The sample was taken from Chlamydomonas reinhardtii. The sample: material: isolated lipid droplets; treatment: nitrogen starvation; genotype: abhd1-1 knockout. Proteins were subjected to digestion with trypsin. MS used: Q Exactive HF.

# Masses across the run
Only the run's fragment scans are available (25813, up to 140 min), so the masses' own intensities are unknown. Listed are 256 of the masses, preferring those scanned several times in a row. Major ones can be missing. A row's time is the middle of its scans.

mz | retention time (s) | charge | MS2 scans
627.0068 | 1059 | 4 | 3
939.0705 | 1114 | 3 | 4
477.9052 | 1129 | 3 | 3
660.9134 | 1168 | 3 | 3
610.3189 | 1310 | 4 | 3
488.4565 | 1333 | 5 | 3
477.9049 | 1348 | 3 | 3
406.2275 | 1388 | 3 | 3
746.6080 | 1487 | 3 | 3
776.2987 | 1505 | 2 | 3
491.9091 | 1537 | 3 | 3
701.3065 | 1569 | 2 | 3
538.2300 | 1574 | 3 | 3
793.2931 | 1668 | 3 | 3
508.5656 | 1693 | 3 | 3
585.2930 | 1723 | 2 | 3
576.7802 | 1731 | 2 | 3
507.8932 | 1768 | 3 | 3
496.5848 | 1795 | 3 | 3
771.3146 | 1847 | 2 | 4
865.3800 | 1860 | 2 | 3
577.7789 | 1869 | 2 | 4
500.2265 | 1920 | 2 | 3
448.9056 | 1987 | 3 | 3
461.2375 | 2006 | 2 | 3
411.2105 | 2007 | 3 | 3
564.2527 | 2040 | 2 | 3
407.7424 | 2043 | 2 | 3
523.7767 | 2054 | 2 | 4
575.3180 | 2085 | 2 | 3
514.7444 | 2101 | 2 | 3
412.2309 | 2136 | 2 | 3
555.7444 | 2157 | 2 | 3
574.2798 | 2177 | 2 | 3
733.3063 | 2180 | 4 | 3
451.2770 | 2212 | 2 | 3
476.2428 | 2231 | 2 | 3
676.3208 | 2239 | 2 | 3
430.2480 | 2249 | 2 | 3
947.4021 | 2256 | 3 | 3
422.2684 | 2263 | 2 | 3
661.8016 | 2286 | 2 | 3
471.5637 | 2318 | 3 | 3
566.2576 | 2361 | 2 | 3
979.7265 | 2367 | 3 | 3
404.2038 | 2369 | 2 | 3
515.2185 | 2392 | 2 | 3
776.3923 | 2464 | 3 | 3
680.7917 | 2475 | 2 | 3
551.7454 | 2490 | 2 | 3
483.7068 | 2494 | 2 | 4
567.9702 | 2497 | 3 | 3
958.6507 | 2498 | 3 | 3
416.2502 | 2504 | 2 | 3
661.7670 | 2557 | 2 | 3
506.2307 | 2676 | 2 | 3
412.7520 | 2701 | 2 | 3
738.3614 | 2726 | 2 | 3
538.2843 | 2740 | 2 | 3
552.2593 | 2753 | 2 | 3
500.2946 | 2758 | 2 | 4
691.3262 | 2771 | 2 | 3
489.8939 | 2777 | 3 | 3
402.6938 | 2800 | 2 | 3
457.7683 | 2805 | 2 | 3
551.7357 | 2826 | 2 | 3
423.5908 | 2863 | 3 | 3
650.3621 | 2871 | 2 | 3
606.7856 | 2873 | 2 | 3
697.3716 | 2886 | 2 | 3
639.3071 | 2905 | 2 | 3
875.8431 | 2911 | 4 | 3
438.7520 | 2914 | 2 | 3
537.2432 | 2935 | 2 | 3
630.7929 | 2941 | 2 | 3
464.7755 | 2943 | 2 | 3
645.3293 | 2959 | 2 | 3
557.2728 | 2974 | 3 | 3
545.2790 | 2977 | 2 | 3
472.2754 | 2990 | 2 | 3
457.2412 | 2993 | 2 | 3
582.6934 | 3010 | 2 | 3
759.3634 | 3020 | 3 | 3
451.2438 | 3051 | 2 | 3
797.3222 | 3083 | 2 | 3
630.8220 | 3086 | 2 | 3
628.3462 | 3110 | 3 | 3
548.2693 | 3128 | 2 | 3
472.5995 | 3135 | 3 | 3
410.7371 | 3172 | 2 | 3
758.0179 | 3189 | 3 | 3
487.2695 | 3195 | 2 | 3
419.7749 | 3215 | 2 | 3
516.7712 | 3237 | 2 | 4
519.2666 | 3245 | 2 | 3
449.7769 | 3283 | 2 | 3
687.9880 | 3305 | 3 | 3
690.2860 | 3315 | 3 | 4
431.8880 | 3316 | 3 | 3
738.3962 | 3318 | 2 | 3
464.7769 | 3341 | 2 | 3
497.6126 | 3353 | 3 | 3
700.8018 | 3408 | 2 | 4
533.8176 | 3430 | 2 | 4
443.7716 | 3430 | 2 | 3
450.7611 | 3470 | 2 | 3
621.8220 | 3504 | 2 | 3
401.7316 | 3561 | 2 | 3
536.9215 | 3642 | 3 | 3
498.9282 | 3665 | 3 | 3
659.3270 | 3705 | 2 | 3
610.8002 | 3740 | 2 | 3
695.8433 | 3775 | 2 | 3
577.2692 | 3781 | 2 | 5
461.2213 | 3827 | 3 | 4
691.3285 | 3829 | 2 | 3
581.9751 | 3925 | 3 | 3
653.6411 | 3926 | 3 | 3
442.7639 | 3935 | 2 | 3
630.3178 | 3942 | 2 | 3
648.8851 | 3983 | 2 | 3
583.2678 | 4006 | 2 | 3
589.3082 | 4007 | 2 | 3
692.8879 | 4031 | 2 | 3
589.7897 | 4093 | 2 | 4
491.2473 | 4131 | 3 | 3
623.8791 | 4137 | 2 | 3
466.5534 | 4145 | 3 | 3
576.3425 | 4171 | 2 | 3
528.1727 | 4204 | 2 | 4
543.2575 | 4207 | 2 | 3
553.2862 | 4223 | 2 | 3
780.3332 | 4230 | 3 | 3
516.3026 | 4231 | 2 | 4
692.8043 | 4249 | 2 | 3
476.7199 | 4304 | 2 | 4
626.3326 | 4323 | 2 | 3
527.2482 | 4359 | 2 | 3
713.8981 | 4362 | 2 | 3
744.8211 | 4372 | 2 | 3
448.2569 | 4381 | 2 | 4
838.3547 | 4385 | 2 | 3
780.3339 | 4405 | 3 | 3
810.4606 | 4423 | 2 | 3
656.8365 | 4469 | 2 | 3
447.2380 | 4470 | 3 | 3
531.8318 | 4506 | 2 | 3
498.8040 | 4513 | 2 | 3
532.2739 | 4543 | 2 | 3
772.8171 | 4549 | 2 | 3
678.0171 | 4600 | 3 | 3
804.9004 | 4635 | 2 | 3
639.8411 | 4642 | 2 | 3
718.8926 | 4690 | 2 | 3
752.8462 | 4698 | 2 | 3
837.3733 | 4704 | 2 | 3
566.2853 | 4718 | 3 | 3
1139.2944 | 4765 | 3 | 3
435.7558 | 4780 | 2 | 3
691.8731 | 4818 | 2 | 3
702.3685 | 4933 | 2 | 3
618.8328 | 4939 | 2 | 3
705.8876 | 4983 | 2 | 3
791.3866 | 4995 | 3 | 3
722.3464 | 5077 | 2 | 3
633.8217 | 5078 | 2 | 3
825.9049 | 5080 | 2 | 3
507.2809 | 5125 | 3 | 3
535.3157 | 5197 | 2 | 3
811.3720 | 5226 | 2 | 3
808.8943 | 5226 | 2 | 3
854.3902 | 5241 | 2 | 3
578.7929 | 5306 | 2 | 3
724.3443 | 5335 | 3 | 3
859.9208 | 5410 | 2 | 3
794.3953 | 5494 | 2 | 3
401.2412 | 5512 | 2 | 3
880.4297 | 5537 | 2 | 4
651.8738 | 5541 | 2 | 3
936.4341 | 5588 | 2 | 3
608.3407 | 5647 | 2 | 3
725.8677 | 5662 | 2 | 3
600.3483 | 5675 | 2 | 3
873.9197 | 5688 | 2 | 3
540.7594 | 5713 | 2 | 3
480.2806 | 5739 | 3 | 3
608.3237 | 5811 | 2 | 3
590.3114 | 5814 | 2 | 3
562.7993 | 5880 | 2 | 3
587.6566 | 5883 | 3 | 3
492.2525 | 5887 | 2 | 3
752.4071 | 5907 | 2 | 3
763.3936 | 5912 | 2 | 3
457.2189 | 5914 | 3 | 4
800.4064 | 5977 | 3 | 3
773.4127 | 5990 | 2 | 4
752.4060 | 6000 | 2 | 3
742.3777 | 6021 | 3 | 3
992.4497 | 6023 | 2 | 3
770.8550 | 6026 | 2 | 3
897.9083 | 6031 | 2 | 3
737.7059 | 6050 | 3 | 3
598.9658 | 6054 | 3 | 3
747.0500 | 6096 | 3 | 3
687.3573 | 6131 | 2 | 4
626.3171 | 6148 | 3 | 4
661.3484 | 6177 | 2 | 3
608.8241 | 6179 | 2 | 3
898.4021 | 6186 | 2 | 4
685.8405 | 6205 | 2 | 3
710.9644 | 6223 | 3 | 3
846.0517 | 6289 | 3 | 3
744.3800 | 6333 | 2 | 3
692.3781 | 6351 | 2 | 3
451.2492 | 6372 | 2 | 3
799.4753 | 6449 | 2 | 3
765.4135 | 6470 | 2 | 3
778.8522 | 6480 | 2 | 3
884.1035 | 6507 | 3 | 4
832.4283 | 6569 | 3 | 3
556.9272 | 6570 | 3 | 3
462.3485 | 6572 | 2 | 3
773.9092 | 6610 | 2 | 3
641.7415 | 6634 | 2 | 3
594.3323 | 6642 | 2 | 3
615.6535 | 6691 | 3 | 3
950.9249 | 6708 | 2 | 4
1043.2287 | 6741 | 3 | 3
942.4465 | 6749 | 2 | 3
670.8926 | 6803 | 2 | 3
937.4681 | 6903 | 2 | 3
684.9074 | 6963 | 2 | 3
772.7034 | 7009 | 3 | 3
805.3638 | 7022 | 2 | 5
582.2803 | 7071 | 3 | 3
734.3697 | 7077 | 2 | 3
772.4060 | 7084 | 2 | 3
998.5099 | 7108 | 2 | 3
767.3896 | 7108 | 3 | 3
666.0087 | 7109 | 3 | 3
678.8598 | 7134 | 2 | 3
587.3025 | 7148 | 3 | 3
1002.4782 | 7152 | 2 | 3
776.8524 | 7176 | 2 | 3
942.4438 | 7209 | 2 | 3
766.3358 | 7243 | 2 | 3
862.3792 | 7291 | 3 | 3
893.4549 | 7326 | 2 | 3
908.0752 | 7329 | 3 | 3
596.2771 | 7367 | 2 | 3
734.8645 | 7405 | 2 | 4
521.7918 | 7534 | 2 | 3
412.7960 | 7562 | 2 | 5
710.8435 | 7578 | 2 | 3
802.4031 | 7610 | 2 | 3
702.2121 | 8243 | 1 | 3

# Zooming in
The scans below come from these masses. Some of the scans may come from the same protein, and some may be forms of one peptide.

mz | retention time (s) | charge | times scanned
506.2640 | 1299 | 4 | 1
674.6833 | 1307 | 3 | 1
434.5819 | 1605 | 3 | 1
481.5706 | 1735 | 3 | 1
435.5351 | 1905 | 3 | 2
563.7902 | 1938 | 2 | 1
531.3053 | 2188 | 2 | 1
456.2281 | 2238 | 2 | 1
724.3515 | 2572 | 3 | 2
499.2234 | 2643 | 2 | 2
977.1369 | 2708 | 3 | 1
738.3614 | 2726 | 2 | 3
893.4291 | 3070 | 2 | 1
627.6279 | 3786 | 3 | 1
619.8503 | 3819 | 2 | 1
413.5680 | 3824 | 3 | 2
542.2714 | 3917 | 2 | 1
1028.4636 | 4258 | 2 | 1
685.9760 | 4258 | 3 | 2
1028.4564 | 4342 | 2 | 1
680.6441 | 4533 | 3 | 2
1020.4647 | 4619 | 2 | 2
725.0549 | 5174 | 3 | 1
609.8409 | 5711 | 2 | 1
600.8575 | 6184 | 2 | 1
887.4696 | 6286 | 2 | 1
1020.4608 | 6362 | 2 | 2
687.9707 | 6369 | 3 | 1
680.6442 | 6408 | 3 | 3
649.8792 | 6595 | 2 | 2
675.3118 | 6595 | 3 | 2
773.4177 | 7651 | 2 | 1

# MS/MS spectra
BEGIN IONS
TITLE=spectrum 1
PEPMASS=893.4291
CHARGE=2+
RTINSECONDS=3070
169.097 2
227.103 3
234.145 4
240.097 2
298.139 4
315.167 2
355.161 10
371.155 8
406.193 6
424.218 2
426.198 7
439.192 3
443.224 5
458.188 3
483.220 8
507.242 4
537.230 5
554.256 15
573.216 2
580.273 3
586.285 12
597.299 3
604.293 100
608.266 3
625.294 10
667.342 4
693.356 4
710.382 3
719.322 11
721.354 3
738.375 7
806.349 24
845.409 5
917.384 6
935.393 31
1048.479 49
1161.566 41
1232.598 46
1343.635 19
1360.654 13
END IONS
Fragment assignments:
234.145 → y2
406.193 → y4
507.242 → y5
604.293 → y6
719.322 → y7
806.349 → y8
935.393 → y9
1048.479 → y10
1161.566 → y11
1232.598 → y12
1360.654 → y13
169.097 → b2
298.139 → b3
426.198 → b4
554.256 → b5
625.294 → b6
738.375 → b7
586.285 → y6-18
917.384 → y9-18
1343.635 → y13-17
537.230 → b5-17
608.266 → b6-17
721.354 → b7-17
597.299 → a6
710.382 → a7
227.103 → int. PE
355.161 → int. PEQ
371.155 → int. DPTG
458.188 → int. PTGDS
483.220 → int. PEQQ
667.342 → int. PEQQAL
Call: APEQQALLESDPTGDSK
Chance of being right: 0.99
Also possible: n/a
Source protein: PPM-type phosphatase domain-containing protein (CHLRE_04g212300v5, A0A2K3DTX8)

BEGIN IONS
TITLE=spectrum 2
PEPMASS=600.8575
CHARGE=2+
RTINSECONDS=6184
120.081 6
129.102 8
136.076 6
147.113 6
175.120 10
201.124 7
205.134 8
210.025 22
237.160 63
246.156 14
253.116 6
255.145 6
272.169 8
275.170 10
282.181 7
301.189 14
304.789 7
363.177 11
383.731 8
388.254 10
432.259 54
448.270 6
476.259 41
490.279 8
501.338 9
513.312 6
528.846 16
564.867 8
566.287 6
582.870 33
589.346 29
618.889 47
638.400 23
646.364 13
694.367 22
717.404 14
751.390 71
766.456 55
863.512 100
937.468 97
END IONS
Fragment assignments:
147.113 → y1
275.170 → y3
388.254 → y4
501.338 → y5
638.400 → y6
766.456 → y8
383.731 → y8^2+
863.512 → y9
432.259 → y9^2+
129.102 → y1-18
201.124 → y2-17
363.177 → int. PGAH
476.259 → int. PGAHL
589.346 → int. PGAHLI
Call: [Gln->pyro-Glu]-QLIPGAHLIGAK
Chance of being right: 0.99
Also possible: n/a
Source protein: DAGKc domain-containing protein (CHLRE_12g530550v5, A0A2K3D4S3)

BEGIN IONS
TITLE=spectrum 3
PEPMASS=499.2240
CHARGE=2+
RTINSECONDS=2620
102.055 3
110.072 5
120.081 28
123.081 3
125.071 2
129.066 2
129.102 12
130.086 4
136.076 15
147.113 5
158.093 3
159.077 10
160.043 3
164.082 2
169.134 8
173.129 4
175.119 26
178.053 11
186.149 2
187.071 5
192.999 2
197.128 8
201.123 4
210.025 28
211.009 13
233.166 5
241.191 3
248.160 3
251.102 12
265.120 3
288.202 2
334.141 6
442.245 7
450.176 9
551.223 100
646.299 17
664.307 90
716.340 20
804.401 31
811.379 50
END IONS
Fragment assignments:
175.119 → y1
450.176 → y3
551.223 → y4
664.307 → y5
811.379 → y6
187.071 → b2
334.141 → b3
158.093 → y1-17
646.299 → y5-18
159.077 → a2
120.081 → Imm-F
Call: DAFLTC[Carbamidomethyl]DR
Chance of being right: 0.99
Also possible: n/a
Source protein: PPM-type phosphatase domain-containing protein (CHLRE_04g212300v5, A0A2K3DTX8)

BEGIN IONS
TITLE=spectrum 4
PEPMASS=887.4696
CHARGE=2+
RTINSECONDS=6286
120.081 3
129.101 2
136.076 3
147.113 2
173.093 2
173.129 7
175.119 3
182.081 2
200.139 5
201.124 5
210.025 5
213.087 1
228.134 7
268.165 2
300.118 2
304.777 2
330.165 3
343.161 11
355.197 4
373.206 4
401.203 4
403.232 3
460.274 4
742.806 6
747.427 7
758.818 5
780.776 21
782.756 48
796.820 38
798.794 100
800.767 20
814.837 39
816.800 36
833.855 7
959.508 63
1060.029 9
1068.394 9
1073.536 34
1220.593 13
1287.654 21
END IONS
Fragment assignments:
147.113 → y1
460.274 → y4
747.427 → y7
959.508 → y9
1073.536 → y10
1287.654 → y12
201.124 → b2
373.206 → b4
355.197 → b4-18
173.129 → a2
300.118 → int. PDS
330.165 → int. TLD
401.203 → int. ATLD
Call: SIATLDVNPDSTVAELK selected as M+1
Chance of being right: 0.99
Also possible: n/a
Source protein: Ubiquitin-like domain-containing protein (CHLRE_14g615050v5, A0A2K3CXI8)

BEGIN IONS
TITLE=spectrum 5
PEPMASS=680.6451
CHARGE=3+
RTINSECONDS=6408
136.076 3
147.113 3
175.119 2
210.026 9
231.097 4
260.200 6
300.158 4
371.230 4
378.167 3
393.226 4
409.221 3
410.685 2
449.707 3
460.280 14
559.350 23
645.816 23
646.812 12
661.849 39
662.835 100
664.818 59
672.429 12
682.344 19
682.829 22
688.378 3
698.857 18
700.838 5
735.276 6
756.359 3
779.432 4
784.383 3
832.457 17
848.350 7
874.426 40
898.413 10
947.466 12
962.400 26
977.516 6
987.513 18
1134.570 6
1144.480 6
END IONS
Fragment assignments:
147.113 → y1
260.200 → y2
460.280 → y4
559.350 → y5
672.429 → y6
832.457 → y7
735.276 → b6
848.350 → b7
962.400 → b8
371.230 → y3-18
1144.480 → b10-64
300.158 → int. VAE
Call: M[Oxidation]DNSRDLNMDC[Carbamidomethyl]IVAEIK
Chance of being right: 0.99
Also possible: n/a

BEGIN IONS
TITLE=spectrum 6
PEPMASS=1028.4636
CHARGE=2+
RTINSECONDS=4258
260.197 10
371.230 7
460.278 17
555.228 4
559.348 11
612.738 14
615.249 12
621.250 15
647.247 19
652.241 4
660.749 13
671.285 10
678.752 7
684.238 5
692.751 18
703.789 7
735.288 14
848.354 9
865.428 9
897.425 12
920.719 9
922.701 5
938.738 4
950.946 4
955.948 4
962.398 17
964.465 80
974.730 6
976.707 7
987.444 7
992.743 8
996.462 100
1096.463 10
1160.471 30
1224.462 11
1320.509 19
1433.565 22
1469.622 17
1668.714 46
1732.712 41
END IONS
Relative to scan 5, the neutral mass is about 16.00 Da heavier. Recurring here: scan 5's b7, b8, y2, y4 and y5.
Fragment assignments:
260.197 → y2
460.278 → y4
559.348 → y5
897.425 → y15^2+
848.354 → b7
962.398 → b8
555.228 → b9^2+
1224.462 → b10
612.738 → b10^2+
692.751 → b11^2+
371.230 → y3-18
865.428 → y15-64^2+
1160.471 → b10-64
684.238 → b11-17^2+
996.462 → precursor-64^2+
Call: M[Oxidation]DNSRDLNM[Oxidation]DC[Carbamidomethyl]IVAEIK
Chance of being right: 0.99
Also possible: n/a

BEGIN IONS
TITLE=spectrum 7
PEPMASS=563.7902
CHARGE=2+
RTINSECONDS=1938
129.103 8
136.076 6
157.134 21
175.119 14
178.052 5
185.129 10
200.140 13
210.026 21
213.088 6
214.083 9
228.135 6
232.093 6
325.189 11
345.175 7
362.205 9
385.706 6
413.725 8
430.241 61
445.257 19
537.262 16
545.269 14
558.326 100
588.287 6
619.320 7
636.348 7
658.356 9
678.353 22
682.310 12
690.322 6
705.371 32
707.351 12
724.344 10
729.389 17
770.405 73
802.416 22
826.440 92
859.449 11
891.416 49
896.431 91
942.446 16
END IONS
Fragment assignments:
362.205 → y3
558.326 → y5
770.405 → y7
385.706 → y7^2+
942.446 → y9
185.129 → b2
129.103 → y1-18
345.175 → y3-17
157.134 → a2
325.189 → int. PVQ
Call: ALGDPDPVQSK
Chance of being right: 0.90
Also possible: n/a
Source protein: Dynamin-related GTPase (CHLRE_17g724150v5, A0A2K3CQI1)

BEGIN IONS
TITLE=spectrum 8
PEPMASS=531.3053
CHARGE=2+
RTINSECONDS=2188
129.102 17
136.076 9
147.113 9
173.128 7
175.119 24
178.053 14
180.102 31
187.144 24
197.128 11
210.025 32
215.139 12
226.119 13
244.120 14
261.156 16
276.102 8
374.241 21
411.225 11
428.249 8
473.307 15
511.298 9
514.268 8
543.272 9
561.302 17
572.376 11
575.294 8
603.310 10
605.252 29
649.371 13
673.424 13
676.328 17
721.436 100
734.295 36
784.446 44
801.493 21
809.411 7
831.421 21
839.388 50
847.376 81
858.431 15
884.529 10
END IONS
Fragment assignments:
147.113 → y1
261.156 → y2
374.241 → y3
473.307 → y4
572.376 → y5
673.424 → y6
129.102 → y1-18
197.128 → b2-64
Call: LM[Oxidation]QTVVLNK
Chance of being right: 0.99
Also possible: n/a
Source protein: Uncharacterized protein (CHLRE_01g017050v5, A0A2K3E5T9)

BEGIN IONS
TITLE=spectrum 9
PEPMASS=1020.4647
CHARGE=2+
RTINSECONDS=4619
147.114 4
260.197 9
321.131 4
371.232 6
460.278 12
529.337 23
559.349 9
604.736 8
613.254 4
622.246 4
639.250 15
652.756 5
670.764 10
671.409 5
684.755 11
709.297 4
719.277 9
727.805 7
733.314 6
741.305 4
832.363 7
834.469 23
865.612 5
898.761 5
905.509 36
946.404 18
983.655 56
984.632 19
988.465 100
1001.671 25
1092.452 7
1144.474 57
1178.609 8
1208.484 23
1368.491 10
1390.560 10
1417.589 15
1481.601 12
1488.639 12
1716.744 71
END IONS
Same neutral mass as scan 5, in a different charge state, but 30 min earlier. A modification may sit on another residue here, which would move the fragments between the two sites. Shared peaks include scan 5's y1, y2, y4 and y5.
Fragment assignments:
147.114 → y1
260.197 → y2
460.278 → y4
559.349 → y5
719.277 → b6
832.363 → b7
946.404 → b8
1208.484 → b10
604.736 → b10^2+
1368.491 → b11
684.755 → b11^2+
1481.601 → b12
741.305 → b12^2+
371.232 → y3-18
1144.474 → b10-64
1417.589 → b12-64
1716.744 → b15-64
988.465 → precursor-64^2+
Call: MDNSRDLNM[Oxidation]DC[Carbamidomethyl]IVAEIK
Chance of being right: 0.99
Also possible: n/a

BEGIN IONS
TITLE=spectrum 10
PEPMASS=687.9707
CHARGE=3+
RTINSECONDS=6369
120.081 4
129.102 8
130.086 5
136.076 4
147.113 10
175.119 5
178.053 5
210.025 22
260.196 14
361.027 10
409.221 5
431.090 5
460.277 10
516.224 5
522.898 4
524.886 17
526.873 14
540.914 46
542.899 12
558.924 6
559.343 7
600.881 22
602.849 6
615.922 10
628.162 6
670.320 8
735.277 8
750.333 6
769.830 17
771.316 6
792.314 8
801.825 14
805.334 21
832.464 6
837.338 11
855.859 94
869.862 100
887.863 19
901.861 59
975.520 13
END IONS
Fragment assignments:
147.113 → y1
260.196 → y2
460.277 → y4
559.343 → y5
832.464 → y7
735.277 → b6
801.825 → b13^2+
837.338 → b14^2+
901.861 → b15^2+
129.102 → y1-18
130.086 → y1-17
Call: M[Oxidation]DNSRDLNMDC[Carbamidomethyl]IVAEIK and a sodium ion in place of a proton (+21.982 Da), position not fixed by the fragments
Chance of being right: 0.35
Also possible: MDNSRDLNM[Oxidation]DC[Carbamidomethyl]IVAEIK and a sodium ion in place of a proton (+21.982 Da), position not fixed by the fragments, probability 0.05
The doubt is over which residue is modified.

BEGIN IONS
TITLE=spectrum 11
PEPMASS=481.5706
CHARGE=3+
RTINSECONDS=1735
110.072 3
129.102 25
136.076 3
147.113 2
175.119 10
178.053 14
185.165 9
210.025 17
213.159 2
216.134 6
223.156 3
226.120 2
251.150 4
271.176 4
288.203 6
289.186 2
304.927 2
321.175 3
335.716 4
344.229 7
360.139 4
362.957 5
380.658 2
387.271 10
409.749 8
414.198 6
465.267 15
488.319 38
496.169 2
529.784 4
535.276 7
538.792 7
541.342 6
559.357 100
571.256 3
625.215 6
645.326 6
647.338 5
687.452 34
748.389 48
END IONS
Fragment assignments:
175.119 → y1
288.203 → y2
387.271 → y3
488.319 → y4
559.357 → y5
687.452 → y6
344.229 → y6^2+
409.749 → y7^2+
538.792 → y9^2+
216.134 → b2
496.169 → b4
625.215 → b5
271.176 → y2-17
541.342 → y5-18
335.716 → y6-17^2+
465.267 → y8-18^2+
529.784 → y9-18^2+
185.165 → int. VI-28
213.159 → int. VI
Call: SKC[Trioxidation]EEMKATVIR
Chance of being right: 0.90
Also possible: n/a

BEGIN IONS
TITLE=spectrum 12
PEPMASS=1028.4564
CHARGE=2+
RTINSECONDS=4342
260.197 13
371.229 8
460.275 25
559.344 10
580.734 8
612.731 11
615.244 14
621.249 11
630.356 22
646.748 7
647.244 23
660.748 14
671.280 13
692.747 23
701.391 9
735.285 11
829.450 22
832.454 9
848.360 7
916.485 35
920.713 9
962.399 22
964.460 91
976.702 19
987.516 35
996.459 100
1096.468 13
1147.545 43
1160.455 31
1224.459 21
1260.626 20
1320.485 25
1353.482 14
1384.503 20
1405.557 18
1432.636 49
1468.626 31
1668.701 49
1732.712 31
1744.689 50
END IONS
Same precursor as scan 6. The peaks in common include that scan's b7, b8, b10, b10^2+, b11^2+, y2, y4 and y5.
Fragment assignments:
260.197 → y2
460.275 → y4
559.344 → y5
832.454 → y7
848.360 → b7
962.399 → b8
1224.459 → b10
612.731 → b10^2+
1384.503 → b11
692.747 → b11^2+
371.229 → y3-18
1160.455 → b10-64
1320.485 → b11-64
1732.712 → b15-64
996.459 → precursor-64^2+
Call: M[Oxidation]DNSRDLNM[Oxidation]DC[Carbamidomethyl]IVAEIK
Chance of being right: 0.99
Also possible: n/a

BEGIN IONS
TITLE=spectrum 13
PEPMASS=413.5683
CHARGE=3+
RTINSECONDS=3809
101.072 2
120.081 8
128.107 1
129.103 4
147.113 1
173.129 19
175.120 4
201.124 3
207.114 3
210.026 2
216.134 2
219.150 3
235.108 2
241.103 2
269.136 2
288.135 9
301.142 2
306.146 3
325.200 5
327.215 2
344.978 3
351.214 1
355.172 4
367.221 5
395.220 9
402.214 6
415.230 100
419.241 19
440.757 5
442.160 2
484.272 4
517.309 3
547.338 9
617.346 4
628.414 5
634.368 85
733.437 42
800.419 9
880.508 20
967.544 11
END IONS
Fragment assignments:
175.120 → y1
419.241 → y3
547.338 → y4
634.368 → y5
733.437 → y6
367.221 → y6^2+
880.508 → y7
440.757 → y7^2+
967.544 → y8
484.272 → y8^2+
201.124 → b2
402.214 → y3-17
617.346 → y5-17
173.129 → a2
207.114 → int. SF-28
216.134 → int. SK
235.108 → int. SF
288.135 → int. ASF-18
306.146 → int. ASF
120.081 → Imm-F
Call: TVASFVSKPFR
Chance of being right: 0.99
Also possible: n/a
Source protein: Uridine 5'-monophosphate synthase (CHLRE_01g048950v5, A0A2K3E7W9)

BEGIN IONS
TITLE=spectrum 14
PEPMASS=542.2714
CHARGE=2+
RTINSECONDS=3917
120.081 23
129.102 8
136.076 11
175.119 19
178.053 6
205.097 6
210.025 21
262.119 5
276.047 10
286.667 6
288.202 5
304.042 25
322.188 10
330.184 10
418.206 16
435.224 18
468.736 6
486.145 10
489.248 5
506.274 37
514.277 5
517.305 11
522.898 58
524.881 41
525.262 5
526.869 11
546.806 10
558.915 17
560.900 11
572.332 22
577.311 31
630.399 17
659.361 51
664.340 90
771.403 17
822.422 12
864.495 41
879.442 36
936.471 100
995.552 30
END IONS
Fragment assignments:
175.119 → y1
322.188 → y2
572.332 → y4
286.667 → y4^2+
659.361 → y5
330.184 → y5^2+
822.422 → y6
879.442 → y7
936.471 → y8
468.736 → y8^2+
205.097 → b2
262.119 → b3
120.081 → Imm-F
136.076 → Imm-Y
Call: FGGYSHLFR
Chance of being right: 0.99
Also possible: n/a
Source protein: Ammonium transporter (CHLRE_13g569850v5, A8HSA2)

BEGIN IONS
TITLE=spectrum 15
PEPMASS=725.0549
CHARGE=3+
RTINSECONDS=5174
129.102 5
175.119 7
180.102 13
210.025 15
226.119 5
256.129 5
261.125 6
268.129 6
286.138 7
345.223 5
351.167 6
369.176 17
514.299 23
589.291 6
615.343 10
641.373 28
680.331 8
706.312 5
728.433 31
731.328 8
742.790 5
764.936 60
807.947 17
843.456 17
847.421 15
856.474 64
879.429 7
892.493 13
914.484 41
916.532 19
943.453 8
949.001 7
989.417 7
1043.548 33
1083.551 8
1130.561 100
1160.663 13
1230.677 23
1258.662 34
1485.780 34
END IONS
Fragment assignments:
175.119 → y1
514.299 → y4
615.343 → y5
728.433 → y6
843.456 → y7
914.484 → y8
1043.548 → y9
1130.561 → y10
1258.662 → y11
1485.780 → y13
261.125 → b2
589.291 → b5
Call: LM[Oxidation]QTVVLNKSEADLTPLER
Chance of being right: 0.99
Also possible: n/a
Source protein: Uncharacterized protein (CHLRE_01g017050v5, A0A2K3E5T9)

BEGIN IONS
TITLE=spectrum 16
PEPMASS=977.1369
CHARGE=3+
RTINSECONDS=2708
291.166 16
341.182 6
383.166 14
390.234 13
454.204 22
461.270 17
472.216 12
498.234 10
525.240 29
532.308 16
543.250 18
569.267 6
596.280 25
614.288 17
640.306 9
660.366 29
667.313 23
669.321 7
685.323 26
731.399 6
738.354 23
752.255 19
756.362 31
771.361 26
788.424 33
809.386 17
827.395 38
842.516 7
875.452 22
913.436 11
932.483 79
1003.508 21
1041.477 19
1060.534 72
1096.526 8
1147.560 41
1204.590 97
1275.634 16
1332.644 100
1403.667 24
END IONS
Fragment assignments:
291.166 → y3
390.234 → y4
461.270 → y5
532.308 → y6
660.366 → y8
731.399 → y9
788.424 → y10
875.452 → y11
932.483 → y12
1003.508 → y13
1060.534 → y14
1147.560 → y15
1204.590 → y16
1275.634 → y17
1332.644 → y18
1403.667 → y19
472.216 → b7
543.250 → b8
614.288 → b9
685.323 → b10
756.362 → b11
827.395 → b12
1096.526 → b15
383.166 → b6-18
454.204 → b7-18
525.240 → b8-18
596.280 → b9-18
667.313 → b10-18
738.354 → b11-18
809.386 → b12-18
341.182 → int. AAPT
Call: SAGGGAAAAAAAPTAASASNAGAGSGAGSGAGAAAVGSK
Chance of being right: 0.99
Also possible: n/a
Source protein: PPM-type phosphatase domain-containing protein (CHLRE_04g212300v5, A0A2K3DTX8)

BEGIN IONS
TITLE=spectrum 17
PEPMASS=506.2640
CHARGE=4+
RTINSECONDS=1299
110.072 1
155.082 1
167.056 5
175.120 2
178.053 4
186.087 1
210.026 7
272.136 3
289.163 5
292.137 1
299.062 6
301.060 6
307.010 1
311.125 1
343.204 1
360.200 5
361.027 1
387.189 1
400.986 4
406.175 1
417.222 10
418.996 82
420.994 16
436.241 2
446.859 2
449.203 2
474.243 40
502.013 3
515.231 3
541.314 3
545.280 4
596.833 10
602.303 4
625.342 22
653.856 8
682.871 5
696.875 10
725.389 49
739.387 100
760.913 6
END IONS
Fragment assignments:
175.120 → y1
289.163 → y3
360.200 → y4
417.222 → y5
474.243 → y6
545.280 → y7
602.303 → y8
387.189 → y11^2+
596.833 → b13^2+
625.342 → b14^2+
653.856 → b15^2+
436.241 → b15^3+
739.387 → b18^2+
272.136 → y3-17
502.013 → precursor-17^4+
155.082 → int. PG
186.087 → int. GGA
Call: VRLTPSRPGGGGGGGGGGAGGAGGR
Chance of being right: 0.90
Also possible: n/a
Source protein: PPM-type phosphatase domain-containing protein (CHLRE_04g212300v5, A0A2K3DTX8)

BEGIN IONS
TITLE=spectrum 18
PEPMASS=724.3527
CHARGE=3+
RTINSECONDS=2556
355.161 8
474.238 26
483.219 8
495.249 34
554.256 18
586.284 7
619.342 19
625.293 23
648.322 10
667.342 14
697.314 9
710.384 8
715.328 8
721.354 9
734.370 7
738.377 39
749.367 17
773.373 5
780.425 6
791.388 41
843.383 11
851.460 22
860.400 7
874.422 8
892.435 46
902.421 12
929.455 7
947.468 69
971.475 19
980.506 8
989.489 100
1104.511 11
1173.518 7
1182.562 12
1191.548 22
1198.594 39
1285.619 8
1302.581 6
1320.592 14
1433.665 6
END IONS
Relative to scan 1, this peptide measures about 385.19 Da heavier. Recurring here: scan 1's b5, b6 and b7. Shifted by that mass: that scan's y2 to 619.342 (y5 here), y4 to 791.388 (y7 here), y5 to 892.435 (y8 here), y6 to 989.489 (y9 here), y7 to 1104.511 (y10 here).
Fragment assignments:
619.342 → y5
734.370 → y6
791.388 → y7
892.435 → y8
989.489 → y9
495.249 → y9^2+
1104.511 → y10
1191.548 → y11
1320.592 → y12
1433.665 → y13
554.256 → b5
625.293 → b6
738.377 → b7
851.460 → b8
980.506 → b9
1182.562 → b11
773.373 → y7-18
874.422 → y8-18
971.475 → y9-18
1302.581 → y12-18
721.354 → b7-17
710.384 → a7
355.161 → int. PEQ
483.219 → int. PEQQ
586.284 → int. PTGDSK
667.342 → int. PEQQAL
Call: APEQQALLESDPTGDSKEQK
Chance of being right: 0.98
Also possible: n/a
Source protein: PPM-type phosphatase domain-containing protein (CHLRE_04g212300v5, A0A2K3DTX8)

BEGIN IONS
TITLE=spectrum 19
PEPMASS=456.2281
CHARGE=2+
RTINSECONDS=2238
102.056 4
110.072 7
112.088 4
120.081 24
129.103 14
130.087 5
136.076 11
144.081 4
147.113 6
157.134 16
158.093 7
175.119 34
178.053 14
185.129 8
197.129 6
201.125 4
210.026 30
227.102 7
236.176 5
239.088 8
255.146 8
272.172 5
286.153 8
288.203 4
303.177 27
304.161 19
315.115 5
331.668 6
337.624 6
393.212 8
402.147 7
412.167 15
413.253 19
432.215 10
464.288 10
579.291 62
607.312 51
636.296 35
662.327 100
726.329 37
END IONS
Fragment assignments:
175.119 → y1
303.177 → y2
432.215 → y3
579.291 → y4
726.329 → y5
185.129 → b2
158.093 → y1-17
286.153 → y2-17
662.327 → y5-64
157.134 → a2
102.056 → Imm-E
112.088 → Imm-R-17
120.081 → Imm-F
Call: ALM[Oxidation]FEQR selected as M+1
Chance of being right: 0.99
Also possible: n/a
Source protein: DAGKc domain-containing protein (CHLRE_12g530550v5, A0A2K3D4S3)

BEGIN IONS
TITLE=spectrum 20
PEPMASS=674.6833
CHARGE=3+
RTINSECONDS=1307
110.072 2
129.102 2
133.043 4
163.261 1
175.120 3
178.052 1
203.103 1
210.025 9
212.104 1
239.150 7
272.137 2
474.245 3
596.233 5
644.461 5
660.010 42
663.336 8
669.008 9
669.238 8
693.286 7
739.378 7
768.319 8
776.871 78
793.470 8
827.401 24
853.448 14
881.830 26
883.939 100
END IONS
The same neutral mass as scan 17, at another charge and at about the same time. The peaks in common include that scan's b18^2+, y1 and y6.
Fragment assignments:
175.120 → y1
474.245 → y6
776.871 → y21^2+
827.401 → y22^2+
883.939 → y23^2+
739.378 → b18^2+
272.137 → y3-17
239.150 → b2-17
793.470 → b7-17
669.008 → precursor-17^3+
212.104 → int. PGG
Call: VRLTPSRPGGGGGGGGGGAGGAGGR
Chance of being right: 0.90
Also possible: n/a
Source protein: PPM-type phosphatase domain-containing protein (CHLRE_04g212300v5, A0A2K3DTX8)

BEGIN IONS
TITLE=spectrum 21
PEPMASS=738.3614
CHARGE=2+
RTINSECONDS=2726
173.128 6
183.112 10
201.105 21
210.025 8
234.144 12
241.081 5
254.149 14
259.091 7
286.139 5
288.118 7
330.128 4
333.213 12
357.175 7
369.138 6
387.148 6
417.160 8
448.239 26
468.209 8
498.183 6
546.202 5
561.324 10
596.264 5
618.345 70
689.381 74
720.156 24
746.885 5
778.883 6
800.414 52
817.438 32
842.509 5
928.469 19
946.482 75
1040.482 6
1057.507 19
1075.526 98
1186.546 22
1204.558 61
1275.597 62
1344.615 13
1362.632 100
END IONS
Fragment assignments:
234.144 → y2
333.213 → y3
448.239 → y4
561.324 → y5
618.345 → y6
689.381 → y7
817.438 → y8
946.482 → y9
1075.526 → y10
1204.558 → y11
1275.597 → y12
1362.632 → y13
800.414 → y8-17
928.469 → y9-18
1057.507 → y10-18
1186.546 → y11-18
1344.615 → y13-18
183.112 → b2-18
254.149 → b3-18
173.128 → a2
241.081 → int. EE-18
259.091 → int. EE
286.139 → int. GLD
288.118 → int. SAE
330.128 → int. AEE
357.175 → int. AGLD
369.138 → int. EEQ-18
387.148 → int. EEQ
417.160 → int. SAEE
Call: ISAEEEQAGLDVSK
Chance of being right: 0.99
Also possible: n/a
Source protein: Ammonium transporter (CHLRE_13g569850v5, A8HSA2)

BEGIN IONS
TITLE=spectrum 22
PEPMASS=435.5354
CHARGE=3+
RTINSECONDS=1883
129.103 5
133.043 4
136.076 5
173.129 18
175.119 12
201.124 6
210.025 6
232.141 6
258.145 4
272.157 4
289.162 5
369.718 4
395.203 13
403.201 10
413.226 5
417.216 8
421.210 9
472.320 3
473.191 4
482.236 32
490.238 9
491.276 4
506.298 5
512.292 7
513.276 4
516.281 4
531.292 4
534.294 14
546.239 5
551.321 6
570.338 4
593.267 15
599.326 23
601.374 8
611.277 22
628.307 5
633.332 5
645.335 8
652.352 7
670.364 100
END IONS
Fragment assignments:
175.119 → y1
232.141 → y2
395.203 → y3
482.236 → y4
611.277 → y5
258.145 → b2
421.210 → b3
534.294 → b4
593.267 → y5-18
403.201 → b3-18
516.281 → b4-18
506.298 → a4
133.043 → Imm-C(cam)
136.076 → Imm-Y
Call: KEYIC[Carbamidomethyl]ESYGR
Chance of being right: 0.99
Also possible: n/a
Source protein: Ammonium transporter (CHLRE_13g569850v5, A8HSA2)

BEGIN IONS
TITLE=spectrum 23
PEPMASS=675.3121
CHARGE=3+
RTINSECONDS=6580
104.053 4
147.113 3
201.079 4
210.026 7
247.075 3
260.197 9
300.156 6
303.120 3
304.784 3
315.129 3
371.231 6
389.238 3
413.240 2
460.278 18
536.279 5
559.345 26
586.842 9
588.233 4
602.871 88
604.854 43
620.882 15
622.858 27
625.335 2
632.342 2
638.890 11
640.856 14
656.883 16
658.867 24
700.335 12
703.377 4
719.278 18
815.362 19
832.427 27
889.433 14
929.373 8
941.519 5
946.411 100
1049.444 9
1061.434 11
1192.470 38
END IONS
Relative to scan 5, the neutral mass is about 16.00 Da lighter. Shared peaks include that scan's y1, y2, y4 and y5. Moved by the same mass: scan 5's b6 to 719.278, b8 to 946.411.
Fragment assignments:
147.113 → y1
260.197 → y2
389.238 → y3
460.278 → y4
559.345 → y5
889.433 → y15^2+
247.075 → b2
719.278 → b6
946.411 → b8
1192.470 → b10
371.231 → y3-18
929.373 → b8-17
588.233 → b10-17^2+
300.156 → int. VAE
413.240 → int. IVAE
104.053 → Imm-M
Call: MDNSRDLNMDC[Carbamidomethyl]IVAEIK
Chance of being right: 0.99
Also possible: n/a

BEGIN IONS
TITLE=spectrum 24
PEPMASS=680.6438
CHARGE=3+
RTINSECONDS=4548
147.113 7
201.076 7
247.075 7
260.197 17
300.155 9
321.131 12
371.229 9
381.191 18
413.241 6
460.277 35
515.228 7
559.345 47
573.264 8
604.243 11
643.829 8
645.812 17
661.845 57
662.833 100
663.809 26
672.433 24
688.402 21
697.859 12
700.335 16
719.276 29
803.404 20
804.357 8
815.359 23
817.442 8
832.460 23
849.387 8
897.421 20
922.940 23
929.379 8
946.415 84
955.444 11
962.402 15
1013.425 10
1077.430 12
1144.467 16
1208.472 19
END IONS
The same precursor as scan 5, but 31 min earlier. A modification may sit on another residue here, which would move the fragments between the two sites. Shared peaks include that scan's y1, y2, y4, y5, y6 and y7.
Fragment assignments:
147.113 → y1
260.197 → y2
460.277 → y4
559.345 → y5
672.433 → y6
832.460 → y7
897.421 → y15^2+
247.075 → b2
604.243 → b5
719.276 → b6
946.415 → b8
1208.472 → b10
371.229 → y3-18
929.379 → b8-17
1144.467 → b10-64
300.155 → int. VAE
413.241 → int. IVAE
Call: MDNSRDLNM[Oxidation]DC[Carbamidomethyl]IVAEIK
Chance of being right: 0.99
Also possible: n/a

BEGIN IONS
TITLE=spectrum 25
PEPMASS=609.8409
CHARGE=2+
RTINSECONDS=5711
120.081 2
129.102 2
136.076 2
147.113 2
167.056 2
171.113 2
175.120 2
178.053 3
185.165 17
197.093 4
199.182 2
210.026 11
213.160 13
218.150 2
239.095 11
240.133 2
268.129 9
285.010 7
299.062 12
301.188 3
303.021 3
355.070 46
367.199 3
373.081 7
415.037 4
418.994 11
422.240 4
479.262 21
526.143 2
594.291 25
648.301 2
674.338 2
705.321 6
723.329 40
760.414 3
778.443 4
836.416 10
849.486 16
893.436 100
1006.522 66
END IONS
Fragment assignments:
147.113 → y1
218.150 → y2
422.240 → y4
479.262 → y5
594.291 → y6
723.329 → y7
836.416 → y8
893.436 → y9
1006.522 → y10
213.160 → b2
129.102 → y1-18
705.321 → y7-18
185.165 → a2
171.113 → int. LG
120.081 → Imm-F
Call: VLLGIEDGGFAK
Chance of being right: 0.99
Also possible: n/a
Source protein: DAGKc domain-containing protein (CHLRE_12g530550v5, A0A2K3D4S3)

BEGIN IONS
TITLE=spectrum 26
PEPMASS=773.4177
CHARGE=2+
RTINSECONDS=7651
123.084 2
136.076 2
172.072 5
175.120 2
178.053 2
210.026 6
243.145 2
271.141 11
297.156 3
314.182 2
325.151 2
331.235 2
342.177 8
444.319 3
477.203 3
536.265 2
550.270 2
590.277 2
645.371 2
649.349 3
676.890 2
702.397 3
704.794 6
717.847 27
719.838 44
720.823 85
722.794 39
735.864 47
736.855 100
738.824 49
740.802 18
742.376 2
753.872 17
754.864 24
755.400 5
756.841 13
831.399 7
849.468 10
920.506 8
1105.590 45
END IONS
Fragment assignments:
331.235 → y3
444.319 → y4
702.397 → y6
849.468 → y7
920.506 → y8
1105.590 → y10
172.072 → b2
271.141 → b3
342.177 → b4
325.151 → b4-17
243.145 → a3
314.182 → a4
Call: GNVAVGQAFEELLAK
Chance of being right: 0.99
Also possible: n/a
Source protein: Uncharacterized protein (CHLRE_11g482900v5, A8J7A7)

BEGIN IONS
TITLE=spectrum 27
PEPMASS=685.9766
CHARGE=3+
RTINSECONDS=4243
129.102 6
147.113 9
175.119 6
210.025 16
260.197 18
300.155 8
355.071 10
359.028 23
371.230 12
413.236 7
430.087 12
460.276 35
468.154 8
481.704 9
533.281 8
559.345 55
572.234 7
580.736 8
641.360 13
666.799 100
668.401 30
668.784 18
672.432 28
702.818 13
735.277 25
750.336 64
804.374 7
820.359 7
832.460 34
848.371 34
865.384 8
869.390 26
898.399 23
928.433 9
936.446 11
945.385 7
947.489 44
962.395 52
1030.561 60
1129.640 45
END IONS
Same neutral mass as scan 6, at another charge and at about the same time. The peaks in common include that scan's b8, y2, y4 and y5.
Fragment assignments:
147.113 → y1
260.197 → y2
460.276 → y4
559.345 → y5
672.432 → y6
832.460 → y7
947.489 → y8
735.277 → b6
962.395 → b8
481.704 → b8^2+
129.102 → y1-18
371.230 → y3-18
898.399 → b8-64
300.155 → int. VAE
413.236 → int. IVAE
Call: M[Oxidation]DNSRDLNM[Oxidation]DC[Carbamidomethyl]IVAEIK
Chance of being right: 0.99
Also possible: n/a

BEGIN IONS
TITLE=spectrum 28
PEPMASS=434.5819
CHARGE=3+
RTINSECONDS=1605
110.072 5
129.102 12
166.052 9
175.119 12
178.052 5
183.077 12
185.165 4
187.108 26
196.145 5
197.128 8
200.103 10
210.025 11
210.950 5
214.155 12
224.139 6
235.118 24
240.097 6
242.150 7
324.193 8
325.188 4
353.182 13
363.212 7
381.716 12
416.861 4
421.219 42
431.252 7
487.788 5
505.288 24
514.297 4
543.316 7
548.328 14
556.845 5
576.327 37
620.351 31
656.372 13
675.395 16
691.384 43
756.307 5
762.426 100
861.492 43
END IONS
Fragment assignments:
187.108 → y2
421.219 → y4
620.351 → y6
691.384 → y7
762.426 → y8
381.716 → y8^2+
861.492 → y9
431.252 → y9^2+
487.788 → y10^2+
200.103 → b2
543.316 → y11-17^2+
183.077 → b2-17
214.155 → int. QL-28
235.118 → int. PH
242.150 → int. QL
363.212 → int. KPH
110.072 → Imm-H
Call: AQQLVAAAKPHPA
Chance of being right: 0.99
Also possible: n/a
Source protein: Uncharacterized protein (CHLRE_12g550600v5, A8IYH3)

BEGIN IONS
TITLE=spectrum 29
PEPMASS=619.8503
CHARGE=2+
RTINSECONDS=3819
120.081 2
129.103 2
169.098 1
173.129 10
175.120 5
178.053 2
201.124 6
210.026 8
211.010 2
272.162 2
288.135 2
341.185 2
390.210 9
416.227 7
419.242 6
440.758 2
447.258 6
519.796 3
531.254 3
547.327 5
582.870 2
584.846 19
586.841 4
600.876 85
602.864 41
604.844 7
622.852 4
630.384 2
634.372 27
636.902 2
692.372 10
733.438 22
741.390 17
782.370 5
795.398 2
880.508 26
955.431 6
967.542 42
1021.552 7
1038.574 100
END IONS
The same neutral mass as scan 13, at another charge and at about the same time. Recurring here: scan 13's b2, y1, y3, y5, y6, y7, y7^2+ and y8.
Fragment assignments:
175.120 → y1
419.242 → y3
634.372 → y5
733.438 → y6
880.508 → y7
440.758 → y7^2+
967.542 → y8
1038.574 → y9
519.796 → y9^2+
201.124 → b2
272.162 → b3
692.372 → b7
1021.552 → y9-17
341.185 → b4-18
173.129 → a2
120.081 → Imm-F
Call: TVASFVSKPFR
Chance of being right: 0.99
Also possible: n/a
Source protein: Uridine 5'-monophosphate synthase (CHLRE_01g048950v5, A0A2K3E7W9)

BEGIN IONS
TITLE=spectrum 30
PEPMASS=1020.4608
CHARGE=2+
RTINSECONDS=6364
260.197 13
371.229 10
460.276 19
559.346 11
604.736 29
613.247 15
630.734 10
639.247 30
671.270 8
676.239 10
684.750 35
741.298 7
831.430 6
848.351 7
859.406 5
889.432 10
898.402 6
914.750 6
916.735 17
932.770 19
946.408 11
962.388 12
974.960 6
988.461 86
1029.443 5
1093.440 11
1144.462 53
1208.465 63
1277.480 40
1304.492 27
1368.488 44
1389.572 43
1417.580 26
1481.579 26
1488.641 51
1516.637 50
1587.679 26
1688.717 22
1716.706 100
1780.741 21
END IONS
The same neutral mass as scan 24, at another charge, but 30 min later. A modification may sit on another residue here, which would move the fragments between the two sites. The peaks in common include scan 24's b10, y2, y4 and y5.
Fragment assignments:
260.197 → y2
460.276 → y4
559.346 → y5
889.432 → y15^2+
848.351 → b7
962.388 → b8
1093.440 → b9
1208.465 → b10
604.736 → b10^2+
1368.488 → b11
684.750 → b11^2+
1481.579 → b12
741.298 → b12^2+
1780.741 → b15
371.229 → y3-18
671.270 → b6-64
898.402 → b8-64
1029.443 → b9-64
1144.462 → b10-64
1304.492 → b11-64
676.239 → b11-17^2+
1417.580 → b12-64
1587.679 → b14-64
988.461 → precursor-64^2+
Call: M[Oxidation]DNSRDLNMDC[Carbamidomethyl]IVAEIK
Chance of being right: 0.98
Also possible: n/a

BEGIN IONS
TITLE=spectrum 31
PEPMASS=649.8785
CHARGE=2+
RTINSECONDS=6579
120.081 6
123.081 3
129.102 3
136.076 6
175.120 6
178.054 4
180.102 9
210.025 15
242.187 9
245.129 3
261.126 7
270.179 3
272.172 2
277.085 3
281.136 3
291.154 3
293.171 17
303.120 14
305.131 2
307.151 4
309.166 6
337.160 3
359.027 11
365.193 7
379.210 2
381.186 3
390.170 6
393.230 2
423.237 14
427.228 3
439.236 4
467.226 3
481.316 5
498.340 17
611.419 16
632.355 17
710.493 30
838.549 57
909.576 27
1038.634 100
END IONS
Fragment assignments:
175.120 → y1
498.340 → y4
611.419 → y5
710.493 → y6
838.549 → y7
909.576 → y8
1038.634 → y9
261.126 → b2
390.170 → b3
481.316 → y4-17
277.085 → int. M[Oxidation]E
Call: LM[Oxidation]EAQVLPLLR
Chance of being right: 0.99
Also possible: n/a
Source protein: DAGKc domain-containing protein (CHLRE_12g530550v5, A0A2K3D4S3)

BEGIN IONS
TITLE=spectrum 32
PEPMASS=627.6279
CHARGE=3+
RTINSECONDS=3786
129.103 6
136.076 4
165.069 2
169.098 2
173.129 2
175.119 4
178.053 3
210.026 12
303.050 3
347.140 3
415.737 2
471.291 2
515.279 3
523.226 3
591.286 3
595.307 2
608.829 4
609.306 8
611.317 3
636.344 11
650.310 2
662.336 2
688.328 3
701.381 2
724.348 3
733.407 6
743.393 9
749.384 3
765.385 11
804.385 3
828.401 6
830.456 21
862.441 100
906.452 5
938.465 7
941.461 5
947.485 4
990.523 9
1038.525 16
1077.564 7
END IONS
Fragment assignments:
175.119 → y1
636.344 → y5
765.385 → y6
862.441 → y7
990.523 → y8
1077.564 → y9
347.140 → b3
688.328 → int. PEYANL
136.076 → Imm-Y
Call: M[Oxidation]QAFM[Oxidation]YSKPEYANLR
Chance of being right: 0.99
Also possible: n/a
Source protein: Uncharacterized protein (CHLRE_01g017050v5, A0A2K3E5T9)

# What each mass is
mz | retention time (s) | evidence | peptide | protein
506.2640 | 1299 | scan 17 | VRLTPSRPGGGGGGGGGGAGGAGGR | PPM-type phosphatase domain-containing protein (A0A2K3DTX8)
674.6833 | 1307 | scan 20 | VRLTPSRPGGGGGGGGGGAGGAGGR | PPM-type phosphatase domain-containing protein (A0A2K3DTX8)
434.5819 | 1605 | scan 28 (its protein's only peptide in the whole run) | AQQLVAAAKPHPA | Uncharacterized protein (A8IYH3) (rests on one peptide)
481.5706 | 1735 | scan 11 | SKC[Trioxidation]EEMKATVIR | -
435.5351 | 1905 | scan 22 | KEYIC[Carbamidomethyl]ESYGR | Ammonium transporter (A8HSA2)
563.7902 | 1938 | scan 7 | ALGDPDPVQSK | Dynamin-related GTPase (A0A2K3CQI1)
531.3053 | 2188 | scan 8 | LM[Oxidation]QTVVLNK | Uncharacterized protein (A0A2K3E5T9)
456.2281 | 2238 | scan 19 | ALM[Oxidation]FEQR selected as M+1 | DAGKc domain-containing protein (A0A2K3D4S3)
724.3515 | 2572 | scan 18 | APEQQALLESDPTGDSKEQK | PPM-type phosphatase domain-containing protein (A0A2K3DTX8)
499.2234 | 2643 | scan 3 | DAFLTC[Carbamidomethyl]DR | PPM-type phosphatase domain-containing protein (A0A2K3DTX8)
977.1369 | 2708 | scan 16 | SAGGGAAAAAAAPTAASASNAGAGSGAGSGAGAAAVGSK | PPM-type phosphatase domain-containing protein (A0A2K3DTX8)
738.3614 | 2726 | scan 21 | ISAEEEQAGLDVSK | Ammonium transporter (A8HSA2)
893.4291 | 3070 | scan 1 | APEQQALLESDPTGDSK | PPM-type phosphatase domain-containing protein (A0A2K3DTX8)
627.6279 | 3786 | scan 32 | M[Oxidation]QAFM[Oxidation]YSKPEYANLR | Uncharacterized protein (A0A2K3E5T9)
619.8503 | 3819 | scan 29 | TVASFVSKPFR | Uridine 5'-monophosphate synthase (A0A2K3E7W9)
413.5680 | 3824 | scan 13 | TVASFVSKPFR | Uridine 5'-monophosphate synthase (A0A2K3E7W9)
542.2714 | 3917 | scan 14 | FGGYSHLFR | Ammonium transporter (A8HSA2)
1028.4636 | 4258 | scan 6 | M[Oxidation]DNSRDLNM[Oxidation]DC[Carbamidomethyl]IVAEIK | -
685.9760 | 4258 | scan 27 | M[Oxidation]DNSRDLNM[Oxidation]DC[Carbamidomethyl]IVAEIK | -
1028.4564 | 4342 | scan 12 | M[Oxidation]DNSRDLNM[Oxidation]DC[Carbamidomethyl]IVAEIK | -
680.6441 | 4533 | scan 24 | MDNSRDLNM[Oxidation]DC[Carbamidomethyl]IVAEIK | -
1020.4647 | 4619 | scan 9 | MDNSRDLNM[Oxidation]DC[Carbamidomethyl]IVAEIK | -
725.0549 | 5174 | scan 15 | LM[Oxidation]QTVVLNKSEADLTPLER | Uncharacterized protein (A0A2K3E5T9)
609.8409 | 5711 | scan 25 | VLLGIEDGGFAK | DAGKc domain-containing protein (A0A2K3D4S3)
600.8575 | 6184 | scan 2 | [Gln->pyro-Glu]-QLIPGAHLIGAK | DAGKc domain-containing protein (A0A2K3D4S3)
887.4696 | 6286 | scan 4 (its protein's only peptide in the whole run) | SIATLDVNPDSTVAELK selected as M+1 | Ubiquitin-like domain-containing protein (A0A2K3CXI8) (rests on one peptide)
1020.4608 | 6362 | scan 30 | M[Oxidation]DNSRDLNMDC[Carbamidomethyl]IVAEIK | -
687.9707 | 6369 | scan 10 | M[Oxidation]DNSRDLNMDC[Carbamidomethyl]IVAEIK with a sodium ion in place of a proton (+21.982 Da) (unlocalised) (only a guess) | -
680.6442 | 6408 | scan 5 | M[Oxidation]DNSRDLNMDC[Carbamidomethyl]IVAEIK | -
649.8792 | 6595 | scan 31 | LM[Oxidation]EAQVLPLLR | DAGKc domain-containing protein (A0A2K3D4S3)
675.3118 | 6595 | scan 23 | MDNSRDLNMDC[Carbamidomethyl]IVAEIK | -
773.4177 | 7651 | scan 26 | GNVAVGQAFEELLAK | Uncharacterized protein (A8J7A7)

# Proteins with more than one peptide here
- Scans 1, 3, 16, 17, 18 and 20: 5 peptides of PPM-type phosphatase domain-containing protein (CHLRE_04g212300v5, A0A2K3DTX8). These scans cover residues 41-60, 342-380, 519-543 and 825-832 of its 1080 residues.
- Scans 2, 19, 25 and 31: 4 peptides of DAGKc domain-containing protein (CHLRE_12g530550v5, A0A2K3D4S3). These scans cover residues 58-69, 150-160, 524-535 and 547-553 of its 592 residues.
- Scans 8, 15 and 32: 3 peptides of Uncharacterized protein (CHLRE_01g017050v5, A0A2K3E5T9). These scans cover residues 98-116 and 230-244 of its 297 residues.
- Scans 14, 21 and 22: 3 peptides of Ammonium transporter (CHLRE_13g569850v5, A8HSA2). These scans cover residues 205-213, 402-411 and 463-476 of its 499 residues.